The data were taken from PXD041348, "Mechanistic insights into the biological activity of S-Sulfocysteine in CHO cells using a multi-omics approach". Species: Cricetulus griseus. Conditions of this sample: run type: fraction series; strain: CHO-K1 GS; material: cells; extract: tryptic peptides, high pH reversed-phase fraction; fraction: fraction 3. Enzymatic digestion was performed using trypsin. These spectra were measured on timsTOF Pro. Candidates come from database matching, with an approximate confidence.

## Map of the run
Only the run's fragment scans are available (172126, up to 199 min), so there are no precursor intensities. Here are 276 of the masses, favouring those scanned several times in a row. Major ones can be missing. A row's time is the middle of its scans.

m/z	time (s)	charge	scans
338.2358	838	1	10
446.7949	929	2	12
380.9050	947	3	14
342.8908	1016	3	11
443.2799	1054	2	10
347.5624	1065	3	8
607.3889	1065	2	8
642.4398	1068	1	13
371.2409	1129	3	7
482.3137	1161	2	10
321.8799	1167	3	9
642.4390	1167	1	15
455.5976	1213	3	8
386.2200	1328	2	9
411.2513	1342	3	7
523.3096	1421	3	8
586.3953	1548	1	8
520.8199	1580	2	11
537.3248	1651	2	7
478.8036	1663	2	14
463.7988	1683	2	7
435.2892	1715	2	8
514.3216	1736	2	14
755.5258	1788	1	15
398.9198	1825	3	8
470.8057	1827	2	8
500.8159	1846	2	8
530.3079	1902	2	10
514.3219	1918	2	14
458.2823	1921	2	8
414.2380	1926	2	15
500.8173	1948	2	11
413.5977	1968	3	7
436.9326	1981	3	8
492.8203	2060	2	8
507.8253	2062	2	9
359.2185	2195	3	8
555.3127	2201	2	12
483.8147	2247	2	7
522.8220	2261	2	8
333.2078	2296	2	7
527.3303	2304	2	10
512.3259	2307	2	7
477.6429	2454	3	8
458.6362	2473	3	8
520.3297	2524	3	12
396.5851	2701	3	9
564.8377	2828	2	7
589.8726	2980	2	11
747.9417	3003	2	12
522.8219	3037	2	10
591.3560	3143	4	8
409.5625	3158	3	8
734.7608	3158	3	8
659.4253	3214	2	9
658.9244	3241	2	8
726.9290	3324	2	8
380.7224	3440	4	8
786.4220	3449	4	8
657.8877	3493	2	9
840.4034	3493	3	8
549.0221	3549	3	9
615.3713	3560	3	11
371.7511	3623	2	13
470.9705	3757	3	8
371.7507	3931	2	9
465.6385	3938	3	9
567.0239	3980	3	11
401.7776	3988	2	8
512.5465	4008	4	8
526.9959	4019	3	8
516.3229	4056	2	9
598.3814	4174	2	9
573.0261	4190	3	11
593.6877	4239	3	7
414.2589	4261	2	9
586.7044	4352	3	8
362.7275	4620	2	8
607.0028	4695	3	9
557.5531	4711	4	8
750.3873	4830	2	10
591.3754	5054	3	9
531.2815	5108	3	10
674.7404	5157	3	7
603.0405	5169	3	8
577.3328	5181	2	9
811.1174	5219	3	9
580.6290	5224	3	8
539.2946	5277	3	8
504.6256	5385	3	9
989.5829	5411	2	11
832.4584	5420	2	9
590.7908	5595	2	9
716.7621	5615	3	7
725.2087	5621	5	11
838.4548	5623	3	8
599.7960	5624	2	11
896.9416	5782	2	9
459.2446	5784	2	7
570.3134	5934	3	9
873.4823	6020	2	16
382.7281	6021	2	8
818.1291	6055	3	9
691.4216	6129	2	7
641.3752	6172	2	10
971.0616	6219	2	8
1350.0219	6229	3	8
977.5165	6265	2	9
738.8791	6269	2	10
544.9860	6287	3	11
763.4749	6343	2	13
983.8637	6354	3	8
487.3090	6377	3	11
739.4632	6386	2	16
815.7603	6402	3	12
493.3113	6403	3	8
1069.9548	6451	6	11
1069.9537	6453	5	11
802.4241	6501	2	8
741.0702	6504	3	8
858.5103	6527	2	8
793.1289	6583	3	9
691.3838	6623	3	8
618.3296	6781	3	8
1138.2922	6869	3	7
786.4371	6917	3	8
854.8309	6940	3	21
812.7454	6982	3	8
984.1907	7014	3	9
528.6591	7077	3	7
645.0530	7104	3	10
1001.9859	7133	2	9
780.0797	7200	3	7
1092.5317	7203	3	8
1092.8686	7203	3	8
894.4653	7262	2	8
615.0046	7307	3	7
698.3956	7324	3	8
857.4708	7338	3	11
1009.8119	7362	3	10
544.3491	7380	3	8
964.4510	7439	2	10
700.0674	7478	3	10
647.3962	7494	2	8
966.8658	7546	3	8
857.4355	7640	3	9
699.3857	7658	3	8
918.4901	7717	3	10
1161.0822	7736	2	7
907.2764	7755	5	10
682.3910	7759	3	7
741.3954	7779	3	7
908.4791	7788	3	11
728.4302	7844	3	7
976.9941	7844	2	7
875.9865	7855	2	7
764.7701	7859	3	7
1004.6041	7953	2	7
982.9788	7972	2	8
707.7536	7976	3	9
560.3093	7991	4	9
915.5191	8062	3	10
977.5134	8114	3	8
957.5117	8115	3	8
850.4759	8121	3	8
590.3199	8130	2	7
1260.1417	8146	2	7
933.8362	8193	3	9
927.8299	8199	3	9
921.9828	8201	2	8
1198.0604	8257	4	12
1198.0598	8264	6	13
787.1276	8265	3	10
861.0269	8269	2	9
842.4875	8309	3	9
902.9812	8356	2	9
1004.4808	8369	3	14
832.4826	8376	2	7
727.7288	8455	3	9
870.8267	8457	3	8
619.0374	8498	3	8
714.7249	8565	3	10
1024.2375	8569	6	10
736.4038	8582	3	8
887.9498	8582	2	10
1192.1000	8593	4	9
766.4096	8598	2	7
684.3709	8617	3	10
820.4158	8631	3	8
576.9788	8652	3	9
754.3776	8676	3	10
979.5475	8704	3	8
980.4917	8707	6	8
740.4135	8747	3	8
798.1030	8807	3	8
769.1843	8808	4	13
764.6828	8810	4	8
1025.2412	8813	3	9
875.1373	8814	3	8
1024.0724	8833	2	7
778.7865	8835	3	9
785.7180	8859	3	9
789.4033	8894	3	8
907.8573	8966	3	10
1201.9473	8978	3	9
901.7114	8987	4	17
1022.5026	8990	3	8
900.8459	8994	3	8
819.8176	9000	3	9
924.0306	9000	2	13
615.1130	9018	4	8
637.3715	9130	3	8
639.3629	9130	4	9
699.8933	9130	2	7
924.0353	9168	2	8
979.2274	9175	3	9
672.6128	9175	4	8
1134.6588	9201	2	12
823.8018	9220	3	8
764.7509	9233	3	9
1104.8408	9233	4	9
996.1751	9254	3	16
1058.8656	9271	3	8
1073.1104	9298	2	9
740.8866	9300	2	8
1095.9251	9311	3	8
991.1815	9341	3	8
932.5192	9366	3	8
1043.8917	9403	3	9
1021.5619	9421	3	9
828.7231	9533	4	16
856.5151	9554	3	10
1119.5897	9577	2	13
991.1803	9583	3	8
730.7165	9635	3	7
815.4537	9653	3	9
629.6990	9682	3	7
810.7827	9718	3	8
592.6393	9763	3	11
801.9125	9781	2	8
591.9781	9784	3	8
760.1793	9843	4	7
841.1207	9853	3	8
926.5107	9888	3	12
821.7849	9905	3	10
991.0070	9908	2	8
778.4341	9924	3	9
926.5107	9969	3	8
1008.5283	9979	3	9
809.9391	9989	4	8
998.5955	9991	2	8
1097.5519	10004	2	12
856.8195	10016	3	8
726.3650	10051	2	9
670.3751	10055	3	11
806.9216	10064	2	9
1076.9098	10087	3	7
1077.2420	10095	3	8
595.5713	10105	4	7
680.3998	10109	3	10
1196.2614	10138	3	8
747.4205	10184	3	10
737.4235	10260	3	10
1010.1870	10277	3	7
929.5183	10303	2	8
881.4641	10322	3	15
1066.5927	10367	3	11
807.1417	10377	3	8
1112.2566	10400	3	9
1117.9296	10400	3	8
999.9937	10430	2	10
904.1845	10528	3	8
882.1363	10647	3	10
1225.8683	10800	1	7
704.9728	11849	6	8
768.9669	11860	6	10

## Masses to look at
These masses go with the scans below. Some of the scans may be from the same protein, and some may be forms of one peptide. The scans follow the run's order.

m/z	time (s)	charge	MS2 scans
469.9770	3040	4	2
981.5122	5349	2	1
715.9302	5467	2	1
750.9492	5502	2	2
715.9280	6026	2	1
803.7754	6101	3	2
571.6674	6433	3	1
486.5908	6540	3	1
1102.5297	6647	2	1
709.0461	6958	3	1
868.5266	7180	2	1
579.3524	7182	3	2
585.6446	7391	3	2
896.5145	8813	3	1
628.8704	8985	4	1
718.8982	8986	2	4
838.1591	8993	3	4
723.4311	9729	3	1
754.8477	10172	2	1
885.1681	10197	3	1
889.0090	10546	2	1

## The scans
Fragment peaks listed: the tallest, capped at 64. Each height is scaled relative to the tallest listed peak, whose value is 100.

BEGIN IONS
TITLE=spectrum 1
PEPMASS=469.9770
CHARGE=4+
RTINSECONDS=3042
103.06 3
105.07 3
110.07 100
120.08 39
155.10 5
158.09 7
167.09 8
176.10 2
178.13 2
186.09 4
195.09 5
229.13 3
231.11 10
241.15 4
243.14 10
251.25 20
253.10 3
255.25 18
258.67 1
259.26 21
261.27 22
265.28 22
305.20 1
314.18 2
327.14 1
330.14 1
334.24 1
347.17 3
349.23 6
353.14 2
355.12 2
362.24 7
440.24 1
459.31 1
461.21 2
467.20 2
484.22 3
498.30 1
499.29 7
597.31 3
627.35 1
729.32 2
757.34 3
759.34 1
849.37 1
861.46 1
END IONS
Candidates:
* (tmtpro)-GHQFSC(cam)VC(cam)LHGDR, 99%
Peaks accounted for: y3 (347.17), y4 (484.22), y5 (597.31), y6 (757.34), b1 (362.24), b2 (499.29), b3 (627.35), b3^2 (314.18), b5 (861.46), y1-NH3 (158.09), y3-NH3 (330.14), y4-NH3 (467.20), b2-H2O^2 (241.15), a1 (334.24), immonium H (110.07), immonium F (120.08)

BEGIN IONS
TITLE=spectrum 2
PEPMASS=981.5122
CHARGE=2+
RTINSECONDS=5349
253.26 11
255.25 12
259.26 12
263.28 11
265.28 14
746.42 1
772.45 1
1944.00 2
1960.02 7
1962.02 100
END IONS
Candidates:
* (tmtpro)-AEAGGGWEGAASYK(tmtpro), 60%
* anything else, 40%
Peaks accounted for: y4 (772.45), p (1962.02)

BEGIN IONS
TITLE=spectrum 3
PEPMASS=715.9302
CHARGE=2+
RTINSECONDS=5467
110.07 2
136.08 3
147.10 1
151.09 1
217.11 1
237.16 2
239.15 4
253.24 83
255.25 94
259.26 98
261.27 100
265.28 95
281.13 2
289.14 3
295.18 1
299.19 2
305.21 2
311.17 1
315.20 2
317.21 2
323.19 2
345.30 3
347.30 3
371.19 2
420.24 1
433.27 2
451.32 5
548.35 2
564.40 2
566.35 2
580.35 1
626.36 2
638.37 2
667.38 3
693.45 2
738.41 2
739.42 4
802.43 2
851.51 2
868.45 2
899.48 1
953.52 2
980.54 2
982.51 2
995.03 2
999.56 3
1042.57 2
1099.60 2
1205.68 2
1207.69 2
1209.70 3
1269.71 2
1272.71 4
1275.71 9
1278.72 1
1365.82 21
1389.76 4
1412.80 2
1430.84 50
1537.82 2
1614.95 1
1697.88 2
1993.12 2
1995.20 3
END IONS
Candidates:
* (tmtpro)-QFSALEK(tmtpro), 90%
Peaks accounted for: y1 (451.32), y3 (693.45), b1 (433.27), b2 (580.35), b3 (667.38), b4 (738.41), b5 (851.51), b6 (980.54), tag ion (305.21)

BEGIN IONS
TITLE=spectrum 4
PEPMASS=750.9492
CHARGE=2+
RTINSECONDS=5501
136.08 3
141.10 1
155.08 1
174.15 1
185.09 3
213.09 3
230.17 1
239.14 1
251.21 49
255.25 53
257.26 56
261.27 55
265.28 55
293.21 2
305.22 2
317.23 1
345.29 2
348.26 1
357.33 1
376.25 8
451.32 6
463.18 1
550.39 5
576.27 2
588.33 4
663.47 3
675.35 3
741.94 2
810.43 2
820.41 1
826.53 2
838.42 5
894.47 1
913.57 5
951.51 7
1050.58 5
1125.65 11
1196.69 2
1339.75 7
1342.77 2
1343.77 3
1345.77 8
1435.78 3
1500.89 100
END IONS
Candidates:
* (tmtpro)-APDSYIVK(tmtpro), 90%
Peaks accounted for: y1 (451.32), y2 (550.39), y3 (663.47), y4 (826.53), y5 (913.57), y7 (1125.65), b1 (376.25), b3 (588.33), b5 (838.42), b6 (951.51), b7 (1050.58), b5-H2O (820.41), a1 (348.26), a5 (810.43), p-H2O^2 (741.94), p (1500.89), immonium Y (136.08)

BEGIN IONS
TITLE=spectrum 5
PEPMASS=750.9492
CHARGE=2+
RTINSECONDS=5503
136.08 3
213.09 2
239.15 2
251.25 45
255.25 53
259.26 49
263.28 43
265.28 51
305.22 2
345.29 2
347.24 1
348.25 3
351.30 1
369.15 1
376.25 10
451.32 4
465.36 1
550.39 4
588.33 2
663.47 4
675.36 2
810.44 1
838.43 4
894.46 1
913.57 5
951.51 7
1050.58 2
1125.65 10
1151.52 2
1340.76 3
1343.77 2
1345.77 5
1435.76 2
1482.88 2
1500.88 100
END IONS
The same precursor as scan 4 and at about the same time. The peaks in common include scan 4's b5, b6, b7, y1, y2, y3, y5 and y7.
Candidates:
* (tmtpro)-APDSYIVK(tmtpro), 90%
Peaks accounted for: y1 (451.32), y2 (550.39), y3 (663.47), y5 (913.57), y7 (1125.65), b1 (376.25), b3 (588.33), b4 (675.36), b5 (838.43), b6 (951.51), b7 (1050.58), a1 (348.25), a5 (810.44), p (1500.88), immonium Y (136.08), tag ion (305.22)

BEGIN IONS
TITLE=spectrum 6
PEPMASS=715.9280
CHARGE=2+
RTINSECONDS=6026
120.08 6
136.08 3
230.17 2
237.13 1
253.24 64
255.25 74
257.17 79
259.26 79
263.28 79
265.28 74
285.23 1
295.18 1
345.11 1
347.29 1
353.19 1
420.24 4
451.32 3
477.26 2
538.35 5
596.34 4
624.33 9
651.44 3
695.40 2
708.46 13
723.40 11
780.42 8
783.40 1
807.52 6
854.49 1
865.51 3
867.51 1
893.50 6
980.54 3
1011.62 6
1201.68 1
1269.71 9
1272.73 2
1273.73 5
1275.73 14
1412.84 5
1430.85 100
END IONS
Candidates:
* (tmtpro)-DGFVGLSK(tmtpro), 90%
Peaks accounted for: y1 (451.32), y2 (538.35), y3 (651.44), y4 (708.46), y5 (807.52), y7 (1011.62), b1 (420.24), b2 (477.26), b3 (624.33), b4 (723.40), b5 (780.42), b6 (893.50), b7 (980.54), a3 (596.34), a4 (695.40), a6 (865.51), p (1430.85), immonium F (120.08)

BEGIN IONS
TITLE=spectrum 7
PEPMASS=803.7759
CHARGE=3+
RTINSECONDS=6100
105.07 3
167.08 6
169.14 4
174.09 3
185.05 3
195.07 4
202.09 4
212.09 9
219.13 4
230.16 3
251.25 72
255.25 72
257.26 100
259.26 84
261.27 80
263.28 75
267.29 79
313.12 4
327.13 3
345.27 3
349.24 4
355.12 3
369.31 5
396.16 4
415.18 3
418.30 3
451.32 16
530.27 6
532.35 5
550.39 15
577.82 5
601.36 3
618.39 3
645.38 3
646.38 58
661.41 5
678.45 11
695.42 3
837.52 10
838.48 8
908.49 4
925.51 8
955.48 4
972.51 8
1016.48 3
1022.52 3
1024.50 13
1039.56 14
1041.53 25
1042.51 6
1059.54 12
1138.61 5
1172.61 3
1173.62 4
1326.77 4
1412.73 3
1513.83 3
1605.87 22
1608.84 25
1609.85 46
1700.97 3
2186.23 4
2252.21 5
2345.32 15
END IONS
Candidates:
* (tmtpro)-NLNPNDSIVVNSC(cam)QVK(tmtpro), 99%
Peaks accounted for: y1 (451.32), y2 (550.39), y3 (678.45), y4 (838.48), y5 (925.51), y6 (1039.56), y7 (1138.61), b2 (532.35), b3 (646.38), b6 (972.51), b7 (1059.54), b8 (1172.61), y3-NH3 (661.41), y5-NH3 (908.49), y6-NH3 (1022.52), b6-NH3 (955.48), b7-H2O (1041.53), b7-NH3 (1042.51), a3 (618.39), int PND (327.13), b8 isotope (1173.62)

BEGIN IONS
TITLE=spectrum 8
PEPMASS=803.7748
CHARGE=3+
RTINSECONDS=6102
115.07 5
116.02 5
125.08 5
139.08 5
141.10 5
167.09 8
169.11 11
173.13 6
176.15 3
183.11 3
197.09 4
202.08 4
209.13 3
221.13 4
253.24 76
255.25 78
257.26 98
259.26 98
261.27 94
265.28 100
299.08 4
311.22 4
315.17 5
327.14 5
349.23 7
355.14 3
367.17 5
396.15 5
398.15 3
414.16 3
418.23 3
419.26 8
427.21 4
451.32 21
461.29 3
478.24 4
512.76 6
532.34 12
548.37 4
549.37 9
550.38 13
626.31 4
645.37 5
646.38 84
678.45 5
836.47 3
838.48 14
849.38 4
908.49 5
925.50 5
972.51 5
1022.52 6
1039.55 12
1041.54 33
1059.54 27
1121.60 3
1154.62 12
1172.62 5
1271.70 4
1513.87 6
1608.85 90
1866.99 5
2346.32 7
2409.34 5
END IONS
Same precursor as scan 7 and at about the same time. The peaks in common include scan 7's b7, b8, y1, y2, y3, y4, y5 and y6.
Candidates:
* (tmtpro)-NLNPNDSIVVNSC(cam)QVK(tmtpro), 99%
Peaks accounted for: y1 (451.32), y2 (550.38), y3 (678.45), y4 (838.48), y5 (925.50), y6 (1039.55), b1 (419.26), b2 (532.34), b3 (646.38), b6 (972.51), b7 (1059.54), b8 (1172.62), b9 (1271.70), y5-NH3 (908.49), y6-NH3 (1022.52), y7-NH3 (1121.60), b7-H2O (1041.54), b8-H2O (1154.62), int PNDS (414.16), int PNDSIV (626.31)

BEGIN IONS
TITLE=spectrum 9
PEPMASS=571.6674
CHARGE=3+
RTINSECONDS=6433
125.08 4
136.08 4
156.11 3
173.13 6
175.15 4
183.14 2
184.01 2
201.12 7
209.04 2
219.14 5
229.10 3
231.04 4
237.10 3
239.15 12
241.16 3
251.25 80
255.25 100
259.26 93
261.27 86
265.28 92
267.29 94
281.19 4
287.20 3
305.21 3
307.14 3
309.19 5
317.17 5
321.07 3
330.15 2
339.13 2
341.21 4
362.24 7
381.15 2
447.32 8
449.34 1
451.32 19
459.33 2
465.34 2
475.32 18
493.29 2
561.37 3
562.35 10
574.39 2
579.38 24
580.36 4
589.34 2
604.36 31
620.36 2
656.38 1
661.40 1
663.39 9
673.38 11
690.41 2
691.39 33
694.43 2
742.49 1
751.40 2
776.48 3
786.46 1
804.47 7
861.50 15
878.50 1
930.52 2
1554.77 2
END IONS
Candidates:
* (tmtpro)-GLESLGC(cam)IQK(tmtpro), 99%
Peaks accounted for: y1 (451.32), y2 (579.38), b1 (362.24), b2 (475.32), b3 (604.36), b4 (691.39), b5 (804.47), b6 (861.50), y2-H2O (561.37), y2-NH3 (562.35), b4-H2O (673.38), b5-H2O (786.46), a2 (447.32), a4 (663.39), a5 (776.48), tag ion (305.21)

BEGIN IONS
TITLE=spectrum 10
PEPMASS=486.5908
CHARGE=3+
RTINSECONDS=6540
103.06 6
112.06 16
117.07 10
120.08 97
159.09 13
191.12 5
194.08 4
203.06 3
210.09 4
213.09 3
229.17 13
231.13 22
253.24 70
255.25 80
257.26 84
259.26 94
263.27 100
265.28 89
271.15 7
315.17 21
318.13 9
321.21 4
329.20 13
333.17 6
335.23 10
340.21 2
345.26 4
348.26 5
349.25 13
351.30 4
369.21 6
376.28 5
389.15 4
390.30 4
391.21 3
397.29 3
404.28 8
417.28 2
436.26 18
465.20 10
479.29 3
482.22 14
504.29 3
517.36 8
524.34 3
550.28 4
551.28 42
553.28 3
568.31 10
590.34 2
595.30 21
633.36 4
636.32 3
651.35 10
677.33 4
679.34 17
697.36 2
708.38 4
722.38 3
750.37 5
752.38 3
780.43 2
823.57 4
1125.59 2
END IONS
Candidates:
* (tmtpro)-MDQAIIFC(cam)R, 99%
Peaks accounted for: y3 (482.22), y4 (595.30), y5 (708.38), b1 (436.26), b2 (551.28), b3 (679.34), b4 (750.37), y2-NH3 (318.13), y3-NH3 (465.20), a3 (651.35), a4 (722.38), immonium F (120.08)

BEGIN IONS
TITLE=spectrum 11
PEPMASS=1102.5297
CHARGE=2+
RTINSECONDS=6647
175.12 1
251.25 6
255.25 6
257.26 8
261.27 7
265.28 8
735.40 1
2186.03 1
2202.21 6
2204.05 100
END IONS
Candidates:
* (tmtpro)-MALDGQNIYNAC(cam)C(cam)TLR, 60%
* anything else, 40%
Peaks accounted for: y1 (175.12), b4 (735.40), p (2204.05)

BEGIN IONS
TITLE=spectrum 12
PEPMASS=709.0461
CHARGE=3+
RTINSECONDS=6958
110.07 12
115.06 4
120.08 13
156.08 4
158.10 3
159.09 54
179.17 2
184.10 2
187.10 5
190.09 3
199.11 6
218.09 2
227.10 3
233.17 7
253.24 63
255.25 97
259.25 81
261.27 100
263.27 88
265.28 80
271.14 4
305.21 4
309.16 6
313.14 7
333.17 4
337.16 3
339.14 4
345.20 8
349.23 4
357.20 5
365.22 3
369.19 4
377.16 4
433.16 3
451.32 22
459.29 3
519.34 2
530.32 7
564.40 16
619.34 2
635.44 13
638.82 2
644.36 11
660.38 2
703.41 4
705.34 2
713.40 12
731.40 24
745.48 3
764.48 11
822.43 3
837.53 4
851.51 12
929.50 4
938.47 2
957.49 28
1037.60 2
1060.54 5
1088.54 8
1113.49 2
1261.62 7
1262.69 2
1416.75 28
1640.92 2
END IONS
Candidates:
* (tmtpro)-PGANSPEMWSEAIK(tmtpro), 99%
Peaks accounted for: y1 (451.32), y2 (564.40), y3 (635.44), y4 (764.48), y5 (851.51), y6 (1037.60), b2 (459.29), b3 (530.32), b4 (644.36), b5 (731.40), b7 (957.49), b8 (1088.54), b5-H2O (713.40), a5 (703.41), a7 (929.50), a8 (1060.54), immonium W (159.09), tag ion (305.21)

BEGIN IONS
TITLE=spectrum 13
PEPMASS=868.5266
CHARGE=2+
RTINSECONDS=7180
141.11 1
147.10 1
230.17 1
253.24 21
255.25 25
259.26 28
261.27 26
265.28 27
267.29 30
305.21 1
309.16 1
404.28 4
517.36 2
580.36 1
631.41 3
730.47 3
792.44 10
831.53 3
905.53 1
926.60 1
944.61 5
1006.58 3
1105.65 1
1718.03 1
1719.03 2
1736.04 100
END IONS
Candidates:
* (tmtpro)-VINVTLPDEK(tmtpro), 90%
Peaks accounted for: y2 (580.36), y4 (792.44), y5 (905.53), y6 (1006.58), y7 (1105.65), b1 (404.28), b2 (517.36), b3 (631.41), b4 (730.47), b5 (831.53), b6 (944.61), b6-H2O (926.60), p (1736.04), tag ion (305.21)

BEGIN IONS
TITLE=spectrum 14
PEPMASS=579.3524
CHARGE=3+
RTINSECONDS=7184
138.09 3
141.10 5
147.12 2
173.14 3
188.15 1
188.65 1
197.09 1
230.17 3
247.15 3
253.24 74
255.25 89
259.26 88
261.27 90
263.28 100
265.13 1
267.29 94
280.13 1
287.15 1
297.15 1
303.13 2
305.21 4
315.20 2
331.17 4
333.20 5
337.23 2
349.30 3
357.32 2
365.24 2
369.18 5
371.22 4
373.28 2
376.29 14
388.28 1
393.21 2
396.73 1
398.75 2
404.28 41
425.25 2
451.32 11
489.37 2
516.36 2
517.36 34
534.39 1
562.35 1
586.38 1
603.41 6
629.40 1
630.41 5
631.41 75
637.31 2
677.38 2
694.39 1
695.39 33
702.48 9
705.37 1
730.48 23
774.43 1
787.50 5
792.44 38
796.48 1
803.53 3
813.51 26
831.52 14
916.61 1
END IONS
The same neutral mass as scan 13, in a different charge state and at about the same time. Shared peaks include scan 13's b1, b2, b3, b4, b5 and y4.
Candidates:
* (tmtpro)-VINVTLPDEK(tmtpro), 99%
Peaks accounted for: y1 (451.32), y3 (695.39), y4 (792.44), b1 (404.28), b2 (517.36), b3 (631.41), b4 (730.48), b5 (831.52), y2-H2O (562.35), y3-H2O (677.38), y4-H2O (774.43), b5-H2O (813.51), a1 (376.29), a2 (489.37), a3 (603.41), a4 (702.48), a5 (803.53), tag ion (305.21)

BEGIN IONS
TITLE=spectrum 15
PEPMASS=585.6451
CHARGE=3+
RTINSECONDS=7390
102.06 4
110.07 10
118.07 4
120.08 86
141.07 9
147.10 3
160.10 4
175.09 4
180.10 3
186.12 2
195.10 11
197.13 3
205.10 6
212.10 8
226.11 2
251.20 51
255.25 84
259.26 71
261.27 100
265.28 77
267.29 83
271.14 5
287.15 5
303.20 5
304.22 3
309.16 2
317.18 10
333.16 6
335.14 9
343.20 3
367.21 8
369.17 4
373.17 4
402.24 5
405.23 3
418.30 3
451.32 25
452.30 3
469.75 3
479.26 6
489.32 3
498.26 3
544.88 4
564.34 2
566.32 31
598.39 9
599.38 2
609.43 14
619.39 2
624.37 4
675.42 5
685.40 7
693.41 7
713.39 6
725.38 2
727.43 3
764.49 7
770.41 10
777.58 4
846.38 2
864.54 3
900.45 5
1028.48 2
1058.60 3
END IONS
Candidates:
* (tmtpro)-FNFGEEEFK(tmtpro), 99%
Peaks accounted for: y1 (451.32), y2 (598.39), y3 (727.43), b2 (566.32), b3 (713.39), b4 (770.41), b6 (1028.48), a3 (685.40), immonium F (120.08)

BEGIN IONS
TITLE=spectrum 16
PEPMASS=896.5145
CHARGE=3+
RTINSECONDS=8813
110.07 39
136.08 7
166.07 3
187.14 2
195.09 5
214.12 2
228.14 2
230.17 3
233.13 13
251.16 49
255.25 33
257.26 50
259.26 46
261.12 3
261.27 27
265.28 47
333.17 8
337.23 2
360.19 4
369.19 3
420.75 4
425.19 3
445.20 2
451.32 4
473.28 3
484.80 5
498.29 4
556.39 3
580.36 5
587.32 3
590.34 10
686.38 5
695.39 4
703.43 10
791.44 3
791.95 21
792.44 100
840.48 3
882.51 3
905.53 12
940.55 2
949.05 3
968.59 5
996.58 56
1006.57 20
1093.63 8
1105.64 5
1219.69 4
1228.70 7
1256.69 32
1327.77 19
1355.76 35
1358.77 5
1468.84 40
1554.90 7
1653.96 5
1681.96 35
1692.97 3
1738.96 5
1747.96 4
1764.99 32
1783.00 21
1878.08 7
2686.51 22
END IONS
Compared with scan 13, the neutral mass is about 951.48 Da heavier. The peaks in common include scan 13's y2, y4, y5, y6 and y7. Moved by the same mass: scan 13's b1 to 1355.76 (b10 here), b2 to 1468.84 (b11 here), b4 to 1681.96 (b13 here), b5 to 1783.00 (b14 here).
Candidates:
* (tmtpro)-GIDIHGVPYVINVTLPDEK(tmtpro), 99%
Peaks accounted for: y1 (451.32), y2 (580.36), y3 (695.39), y4 (792.44), y5 (905.53), y6 (1006.57), y7 (1105.64), y8 (1219.69), b3 (590.34), b4 (703.43), b5 (840.48), b5^2 (420.75), b7 (996.58), b8 (1093.63), b9 (1256.69), b10 (1355.76), b11 (1468.84), b12^2 (791.95), b13 (1681.96), b14 (1783.00), b14-H2O (1764.99), b15-H2O (1878.08), a7 (968.59), a9 (1228.70), a10 (1327.77), a13 (1653.96), int NV (214.12), int IN (228.14), int PY-CO (233.13), int PY (261.12), int VPY (360.19), int PYVIN (587.32), int PYVINV (686.38), immonium H (110.07), immonium Y (136.08)

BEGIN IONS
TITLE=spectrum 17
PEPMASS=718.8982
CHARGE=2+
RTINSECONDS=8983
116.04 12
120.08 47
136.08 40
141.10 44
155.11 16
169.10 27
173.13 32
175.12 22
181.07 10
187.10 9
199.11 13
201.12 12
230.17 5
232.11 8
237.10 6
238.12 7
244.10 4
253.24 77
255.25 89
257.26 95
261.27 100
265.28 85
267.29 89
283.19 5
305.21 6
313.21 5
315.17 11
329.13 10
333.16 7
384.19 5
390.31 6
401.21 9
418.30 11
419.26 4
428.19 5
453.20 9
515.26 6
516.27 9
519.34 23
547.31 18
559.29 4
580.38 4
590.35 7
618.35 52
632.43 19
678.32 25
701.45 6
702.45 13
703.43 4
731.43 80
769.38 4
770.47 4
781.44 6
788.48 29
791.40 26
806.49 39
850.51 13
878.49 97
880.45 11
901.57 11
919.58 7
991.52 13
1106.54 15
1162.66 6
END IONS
Candidates:
* (tmtpro)-NQALFPAC(cam)VL, 95%
Peaks accounted for: y5 (559.29), b1 (419.26), b2 (547.31), b3 (618.35), b4 (731.43), b5 (878.49), a3 (590.35), a4 (703.43), a5 (850.51), int PAC(cam) (329.13), int PAC(cam)V (428.19), immonium F (120.08), tag ion (305.21)

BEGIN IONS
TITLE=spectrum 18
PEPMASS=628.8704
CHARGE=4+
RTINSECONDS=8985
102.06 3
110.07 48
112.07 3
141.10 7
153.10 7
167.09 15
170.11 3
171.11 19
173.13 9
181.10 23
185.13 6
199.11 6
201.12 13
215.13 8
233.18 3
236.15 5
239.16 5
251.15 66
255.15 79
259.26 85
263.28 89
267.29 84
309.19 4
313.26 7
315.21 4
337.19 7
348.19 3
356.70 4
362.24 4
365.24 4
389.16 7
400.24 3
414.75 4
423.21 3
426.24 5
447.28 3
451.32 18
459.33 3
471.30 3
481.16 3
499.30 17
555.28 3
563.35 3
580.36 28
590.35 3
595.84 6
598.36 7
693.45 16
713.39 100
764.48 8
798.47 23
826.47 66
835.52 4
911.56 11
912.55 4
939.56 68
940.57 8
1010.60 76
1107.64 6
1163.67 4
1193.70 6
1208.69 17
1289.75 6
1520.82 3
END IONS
Candidates:
* (tmtpro)-GHVDILAPTVQELAALEK(tmtpro), 99%
Peaks accounted for: y1 (451.32), y2 (580.36), y3 (693.45), y4 (764.48), y5 (835.52), b1 (362.24), b2 (499.30), b3 (598.36), b4 (713.39), b5 (826.47), b6 (939.56), b7 (1010.60), b8 (1107.64), b9 (1208.69), b4-H2O^2 (348.19), b9-H2O^2 (595.84), b10-H2O (1289.75), a2 (471.30), a5 (798.47), a6 (911.56), int PT-CO (171.11), int PT-H2O (181.10), int PT (199.11), int PTVQE (555.28), immonium E (102.06), immonium H (110.07)

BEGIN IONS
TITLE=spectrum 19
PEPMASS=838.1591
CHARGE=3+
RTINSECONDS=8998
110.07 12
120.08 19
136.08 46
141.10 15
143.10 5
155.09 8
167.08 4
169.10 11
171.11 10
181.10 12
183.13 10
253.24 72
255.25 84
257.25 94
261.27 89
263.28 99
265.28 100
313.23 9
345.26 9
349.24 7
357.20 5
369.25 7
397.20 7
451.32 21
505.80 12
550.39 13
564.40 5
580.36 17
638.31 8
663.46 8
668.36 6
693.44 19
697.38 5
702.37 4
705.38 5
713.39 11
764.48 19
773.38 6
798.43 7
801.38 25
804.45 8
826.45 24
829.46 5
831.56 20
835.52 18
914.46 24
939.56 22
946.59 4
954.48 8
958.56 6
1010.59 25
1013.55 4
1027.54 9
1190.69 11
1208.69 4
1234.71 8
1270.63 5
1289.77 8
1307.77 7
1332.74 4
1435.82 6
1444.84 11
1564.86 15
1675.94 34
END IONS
Same neutral mass as scan 18, at another charge and at about the same time. Shared peaks include that scan's b6, b7, b9, y1, y2, y3, y4 and y5.
Candidates:
* (tmtpro)-GHVDILAPTVQELAALEK(tmtpro), 99%
Peaks accounted for: y1 (451.32), y2 (580.36), y3 (693.44), y4 (764.48), y5 (835.52), b4 (713.39), b4^2 (357.20), b6 (939.56), b7 (1010.59), b7^2 (505.80), b9 (1208.69), b10 (1307.77), b11 (1435.82), b12 (1564.86), b9-H2O (1190.69), immonium H (110.07)

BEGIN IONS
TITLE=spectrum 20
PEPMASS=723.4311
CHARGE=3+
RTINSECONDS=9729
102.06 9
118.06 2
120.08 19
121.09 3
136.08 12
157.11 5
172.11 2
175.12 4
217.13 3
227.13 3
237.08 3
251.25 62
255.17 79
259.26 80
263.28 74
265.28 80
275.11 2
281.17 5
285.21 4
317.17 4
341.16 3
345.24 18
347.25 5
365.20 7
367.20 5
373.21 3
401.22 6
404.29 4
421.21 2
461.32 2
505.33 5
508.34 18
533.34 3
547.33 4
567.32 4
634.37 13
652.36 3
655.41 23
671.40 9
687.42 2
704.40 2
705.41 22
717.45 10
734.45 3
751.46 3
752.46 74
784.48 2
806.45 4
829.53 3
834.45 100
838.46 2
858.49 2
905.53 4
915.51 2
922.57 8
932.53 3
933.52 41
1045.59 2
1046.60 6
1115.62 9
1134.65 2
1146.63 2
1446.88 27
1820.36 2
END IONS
Candidates:
* (tmtpro)-VTEAEVISLGLPFGK(tmtpro), 99%
Peaks accounted for: y2 (508.34), y3 (655.41), y4 (752.46), y6 (922.57), b1 (404.29), b2 (505.33), b3 (634.37), b4 (705.41), b5 (834.45), b6 (933.52), b7 (1046.60), y4-H2O (734.45), y6-NH3 (905.53), b6-H2O (915.51), b8-H2O (1115.62), immonium E (102.06), immonium F (120.08), immonium F isotope (121.09)

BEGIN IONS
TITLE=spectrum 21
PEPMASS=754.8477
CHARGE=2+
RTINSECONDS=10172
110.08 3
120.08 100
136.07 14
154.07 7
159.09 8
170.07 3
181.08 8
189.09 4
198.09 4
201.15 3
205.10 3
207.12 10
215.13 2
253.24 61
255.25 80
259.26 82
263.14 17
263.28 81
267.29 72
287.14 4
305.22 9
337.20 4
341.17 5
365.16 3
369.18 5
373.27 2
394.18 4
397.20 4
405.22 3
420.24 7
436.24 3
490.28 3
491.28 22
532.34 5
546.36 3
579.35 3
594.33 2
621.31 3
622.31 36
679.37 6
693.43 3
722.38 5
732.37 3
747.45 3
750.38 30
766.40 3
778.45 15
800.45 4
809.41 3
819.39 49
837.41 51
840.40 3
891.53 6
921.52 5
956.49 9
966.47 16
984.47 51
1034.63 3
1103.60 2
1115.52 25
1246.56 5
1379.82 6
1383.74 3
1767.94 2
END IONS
Candidates:
* (tmtpro)-DAMQSFMMPF, 99%
Peaks accounted for: y2 (263.14), y3 (394.18), b1 (420.24), b2 (491.28), b3 (622.31), b4 (750.38), b5 (837.41), b6 (984.47), b7 (1115.52), b8 (1246.56), b4-H2O (732.37), b5-H2O (819.39), b6-H2O (966.47), a3 (594.33), a4 (722.38), a5 (809.41), immonium F (120.08)

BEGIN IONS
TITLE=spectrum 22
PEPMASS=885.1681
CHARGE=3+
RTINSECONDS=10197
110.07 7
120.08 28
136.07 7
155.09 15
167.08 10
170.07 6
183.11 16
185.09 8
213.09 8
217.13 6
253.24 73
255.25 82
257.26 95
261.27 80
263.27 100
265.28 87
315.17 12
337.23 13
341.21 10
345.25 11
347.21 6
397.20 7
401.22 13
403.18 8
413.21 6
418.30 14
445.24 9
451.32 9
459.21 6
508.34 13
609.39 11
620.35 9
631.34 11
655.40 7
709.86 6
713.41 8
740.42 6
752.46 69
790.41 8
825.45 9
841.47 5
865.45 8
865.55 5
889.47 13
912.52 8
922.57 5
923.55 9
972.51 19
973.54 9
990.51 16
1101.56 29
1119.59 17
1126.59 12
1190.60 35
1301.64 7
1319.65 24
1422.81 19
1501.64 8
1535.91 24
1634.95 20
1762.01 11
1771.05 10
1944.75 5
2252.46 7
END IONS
Against scan 20, this peptide measures about 485.21 Da heavier. The peaks in common include scan 20's y2, y3, y4 and y6. Shifted by that mass: that scan's b4 to 1190.60 (b8 here), b5 to 1319.65 (b9 here).
Candidates:
* (tmtpro)-IPC(cam)DVTEAEVISLGLPFGK(tmtpro), 99%
Peaks accounted for: y1 (451.32), y2 (508.34), y3 (655.40), y4 (752.46), y5 (865.55), y6 (922.57), b1 (418.30), b4 (790.41), b5 (889.47), b6 (990.51), b8 (1190.60), b9 (1319.65), y9-H2O^2 (609.39), y15-H2O^2 (923.55), b6-H2O (972.51), b7-H2O (1101.56), b9-H2O (1301.64), immonium F (120.08)

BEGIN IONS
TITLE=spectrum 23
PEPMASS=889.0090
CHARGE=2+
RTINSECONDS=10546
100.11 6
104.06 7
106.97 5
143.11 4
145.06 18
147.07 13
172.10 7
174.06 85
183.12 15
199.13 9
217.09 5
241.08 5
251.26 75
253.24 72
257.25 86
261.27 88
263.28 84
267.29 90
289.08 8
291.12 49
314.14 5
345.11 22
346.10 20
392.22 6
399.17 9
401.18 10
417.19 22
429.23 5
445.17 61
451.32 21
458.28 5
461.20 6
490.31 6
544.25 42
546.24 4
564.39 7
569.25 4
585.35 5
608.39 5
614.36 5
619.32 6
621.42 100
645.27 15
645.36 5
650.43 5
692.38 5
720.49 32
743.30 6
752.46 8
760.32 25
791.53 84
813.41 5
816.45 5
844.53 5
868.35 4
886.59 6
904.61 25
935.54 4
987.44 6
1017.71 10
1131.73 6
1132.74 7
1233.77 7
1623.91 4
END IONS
Candidates:
* (ac)-MDGVVTDLIAVGLK(tmtpro), 99%
Peaks accounted for: y1 (451.32), y3 (621.42), y4 (720.49), y5 (791.53), y6 (904.61), y7 (1017.71), y8 (1132.74), y9 (1233.77), b1 (174.06), b2 (289.08), b3 (346.10), b4 (445.17), b5 (544.25), b7 (760.32), int VTDL (429.23)

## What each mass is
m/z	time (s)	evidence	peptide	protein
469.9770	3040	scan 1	(tmtpro)-GHQFSC(cam)VC(cam)LHGDR	Ddx1
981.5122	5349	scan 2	(tmtpro)-AEAGGGWEGAASYK(tmtpro) (uncertain)	Wbp2, if the peptide is right
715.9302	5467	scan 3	(tmtpro)-QFSALEK(tmtpro)	Gtf3c1
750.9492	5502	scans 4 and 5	(tmtpro)-APDSYIVK(tmtpro)	Ddx1
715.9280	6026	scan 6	(tmtpro)-DGFVGLSK(tmtpro)	Ddx1
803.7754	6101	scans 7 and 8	(tmtpro)-NLNPNDSIVVNSC(cam)QVK(tmtpro)	Gtf3c1
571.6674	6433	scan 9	(tmtpro)-GLESLGC(cam)IQK(tmtpro)	Gtf3c1
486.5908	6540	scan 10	(tmtpro)-MDQAIIFC(cam)R	Ddx1
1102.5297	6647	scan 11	(tmtpro)-MALDGQNIYNAC(cam)C(cam)TLR (uncertain)	Ptbp3, if the peptide is right
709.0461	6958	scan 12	(tmtpro)-PGANSPEMWSEAIK(tmtpro)	Ddx1
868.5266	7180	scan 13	(tmtpro)-VINVTLPDEK(tmtpro)	Ddx1
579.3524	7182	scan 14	(tmtpro)-VINVTLPDEK(tmtpro)	Ddx1
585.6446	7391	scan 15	(tmtpro)-FNFGEEEFK(tmtpro)	Ddx1
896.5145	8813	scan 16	(tmtpro)-GIDIHGVPYVINVTLPDEK(tmtpro)	Ddx1
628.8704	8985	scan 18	(tmtpro)-GHVDILAPTVQELAALEK(tmtpro)	Ddx1
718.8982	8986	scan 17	(tmtpro)-NQALFPAC(cam)VL	Ddx1
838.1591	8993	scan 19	(tmtpro)-GHVDILAPTVQELAALEK(tmtpro)	Ddx1
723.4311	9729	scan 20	(tmtpro)-VTEAEVISLGLPFGK(tmtpro)	Ptbp3
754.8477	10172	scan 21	(tmtpro)-DAMQSFMMPF	Wbp2
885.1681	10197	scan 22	(tmtpro)-IPC(cam)DVTEAEVISLGLPFGK(tmtpro)	Ptbp3
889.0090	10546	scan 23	(ac)-MDGVVTDLIAVGLK(tmtpro)	Ptbp3

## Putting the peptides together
- Scans 1, 4, 5, 6, 10, 12, 13, 14, 15, 16, 17, 18 and 19: 10 peptides of ATP-dependent RNA helicase (Ddx1, A0A8C2M6G7). These scans cover residues 224-233, 240-248, 253-268, 477-490, 506-514, 537-549, 578-596 and 703-720 of its 740 residues.
- Scans 3, 7, 8 and 9: 3 peptides of General transcription factor III C 1 (Gtf3c1, A0A8C2LGB1). These scans cover residues 1656-1671, 1763-1769 and 2032-2041 of its 2106 residues.
- Scans 20, 22 and 23: 3 peptides of Polypyrimidine tract-binding protein 3 (Ptbp3, A0A8C2N1C7). These scans cover residues 1-14 and 68-86 of its 554 residues. Scan 11 may belong here too.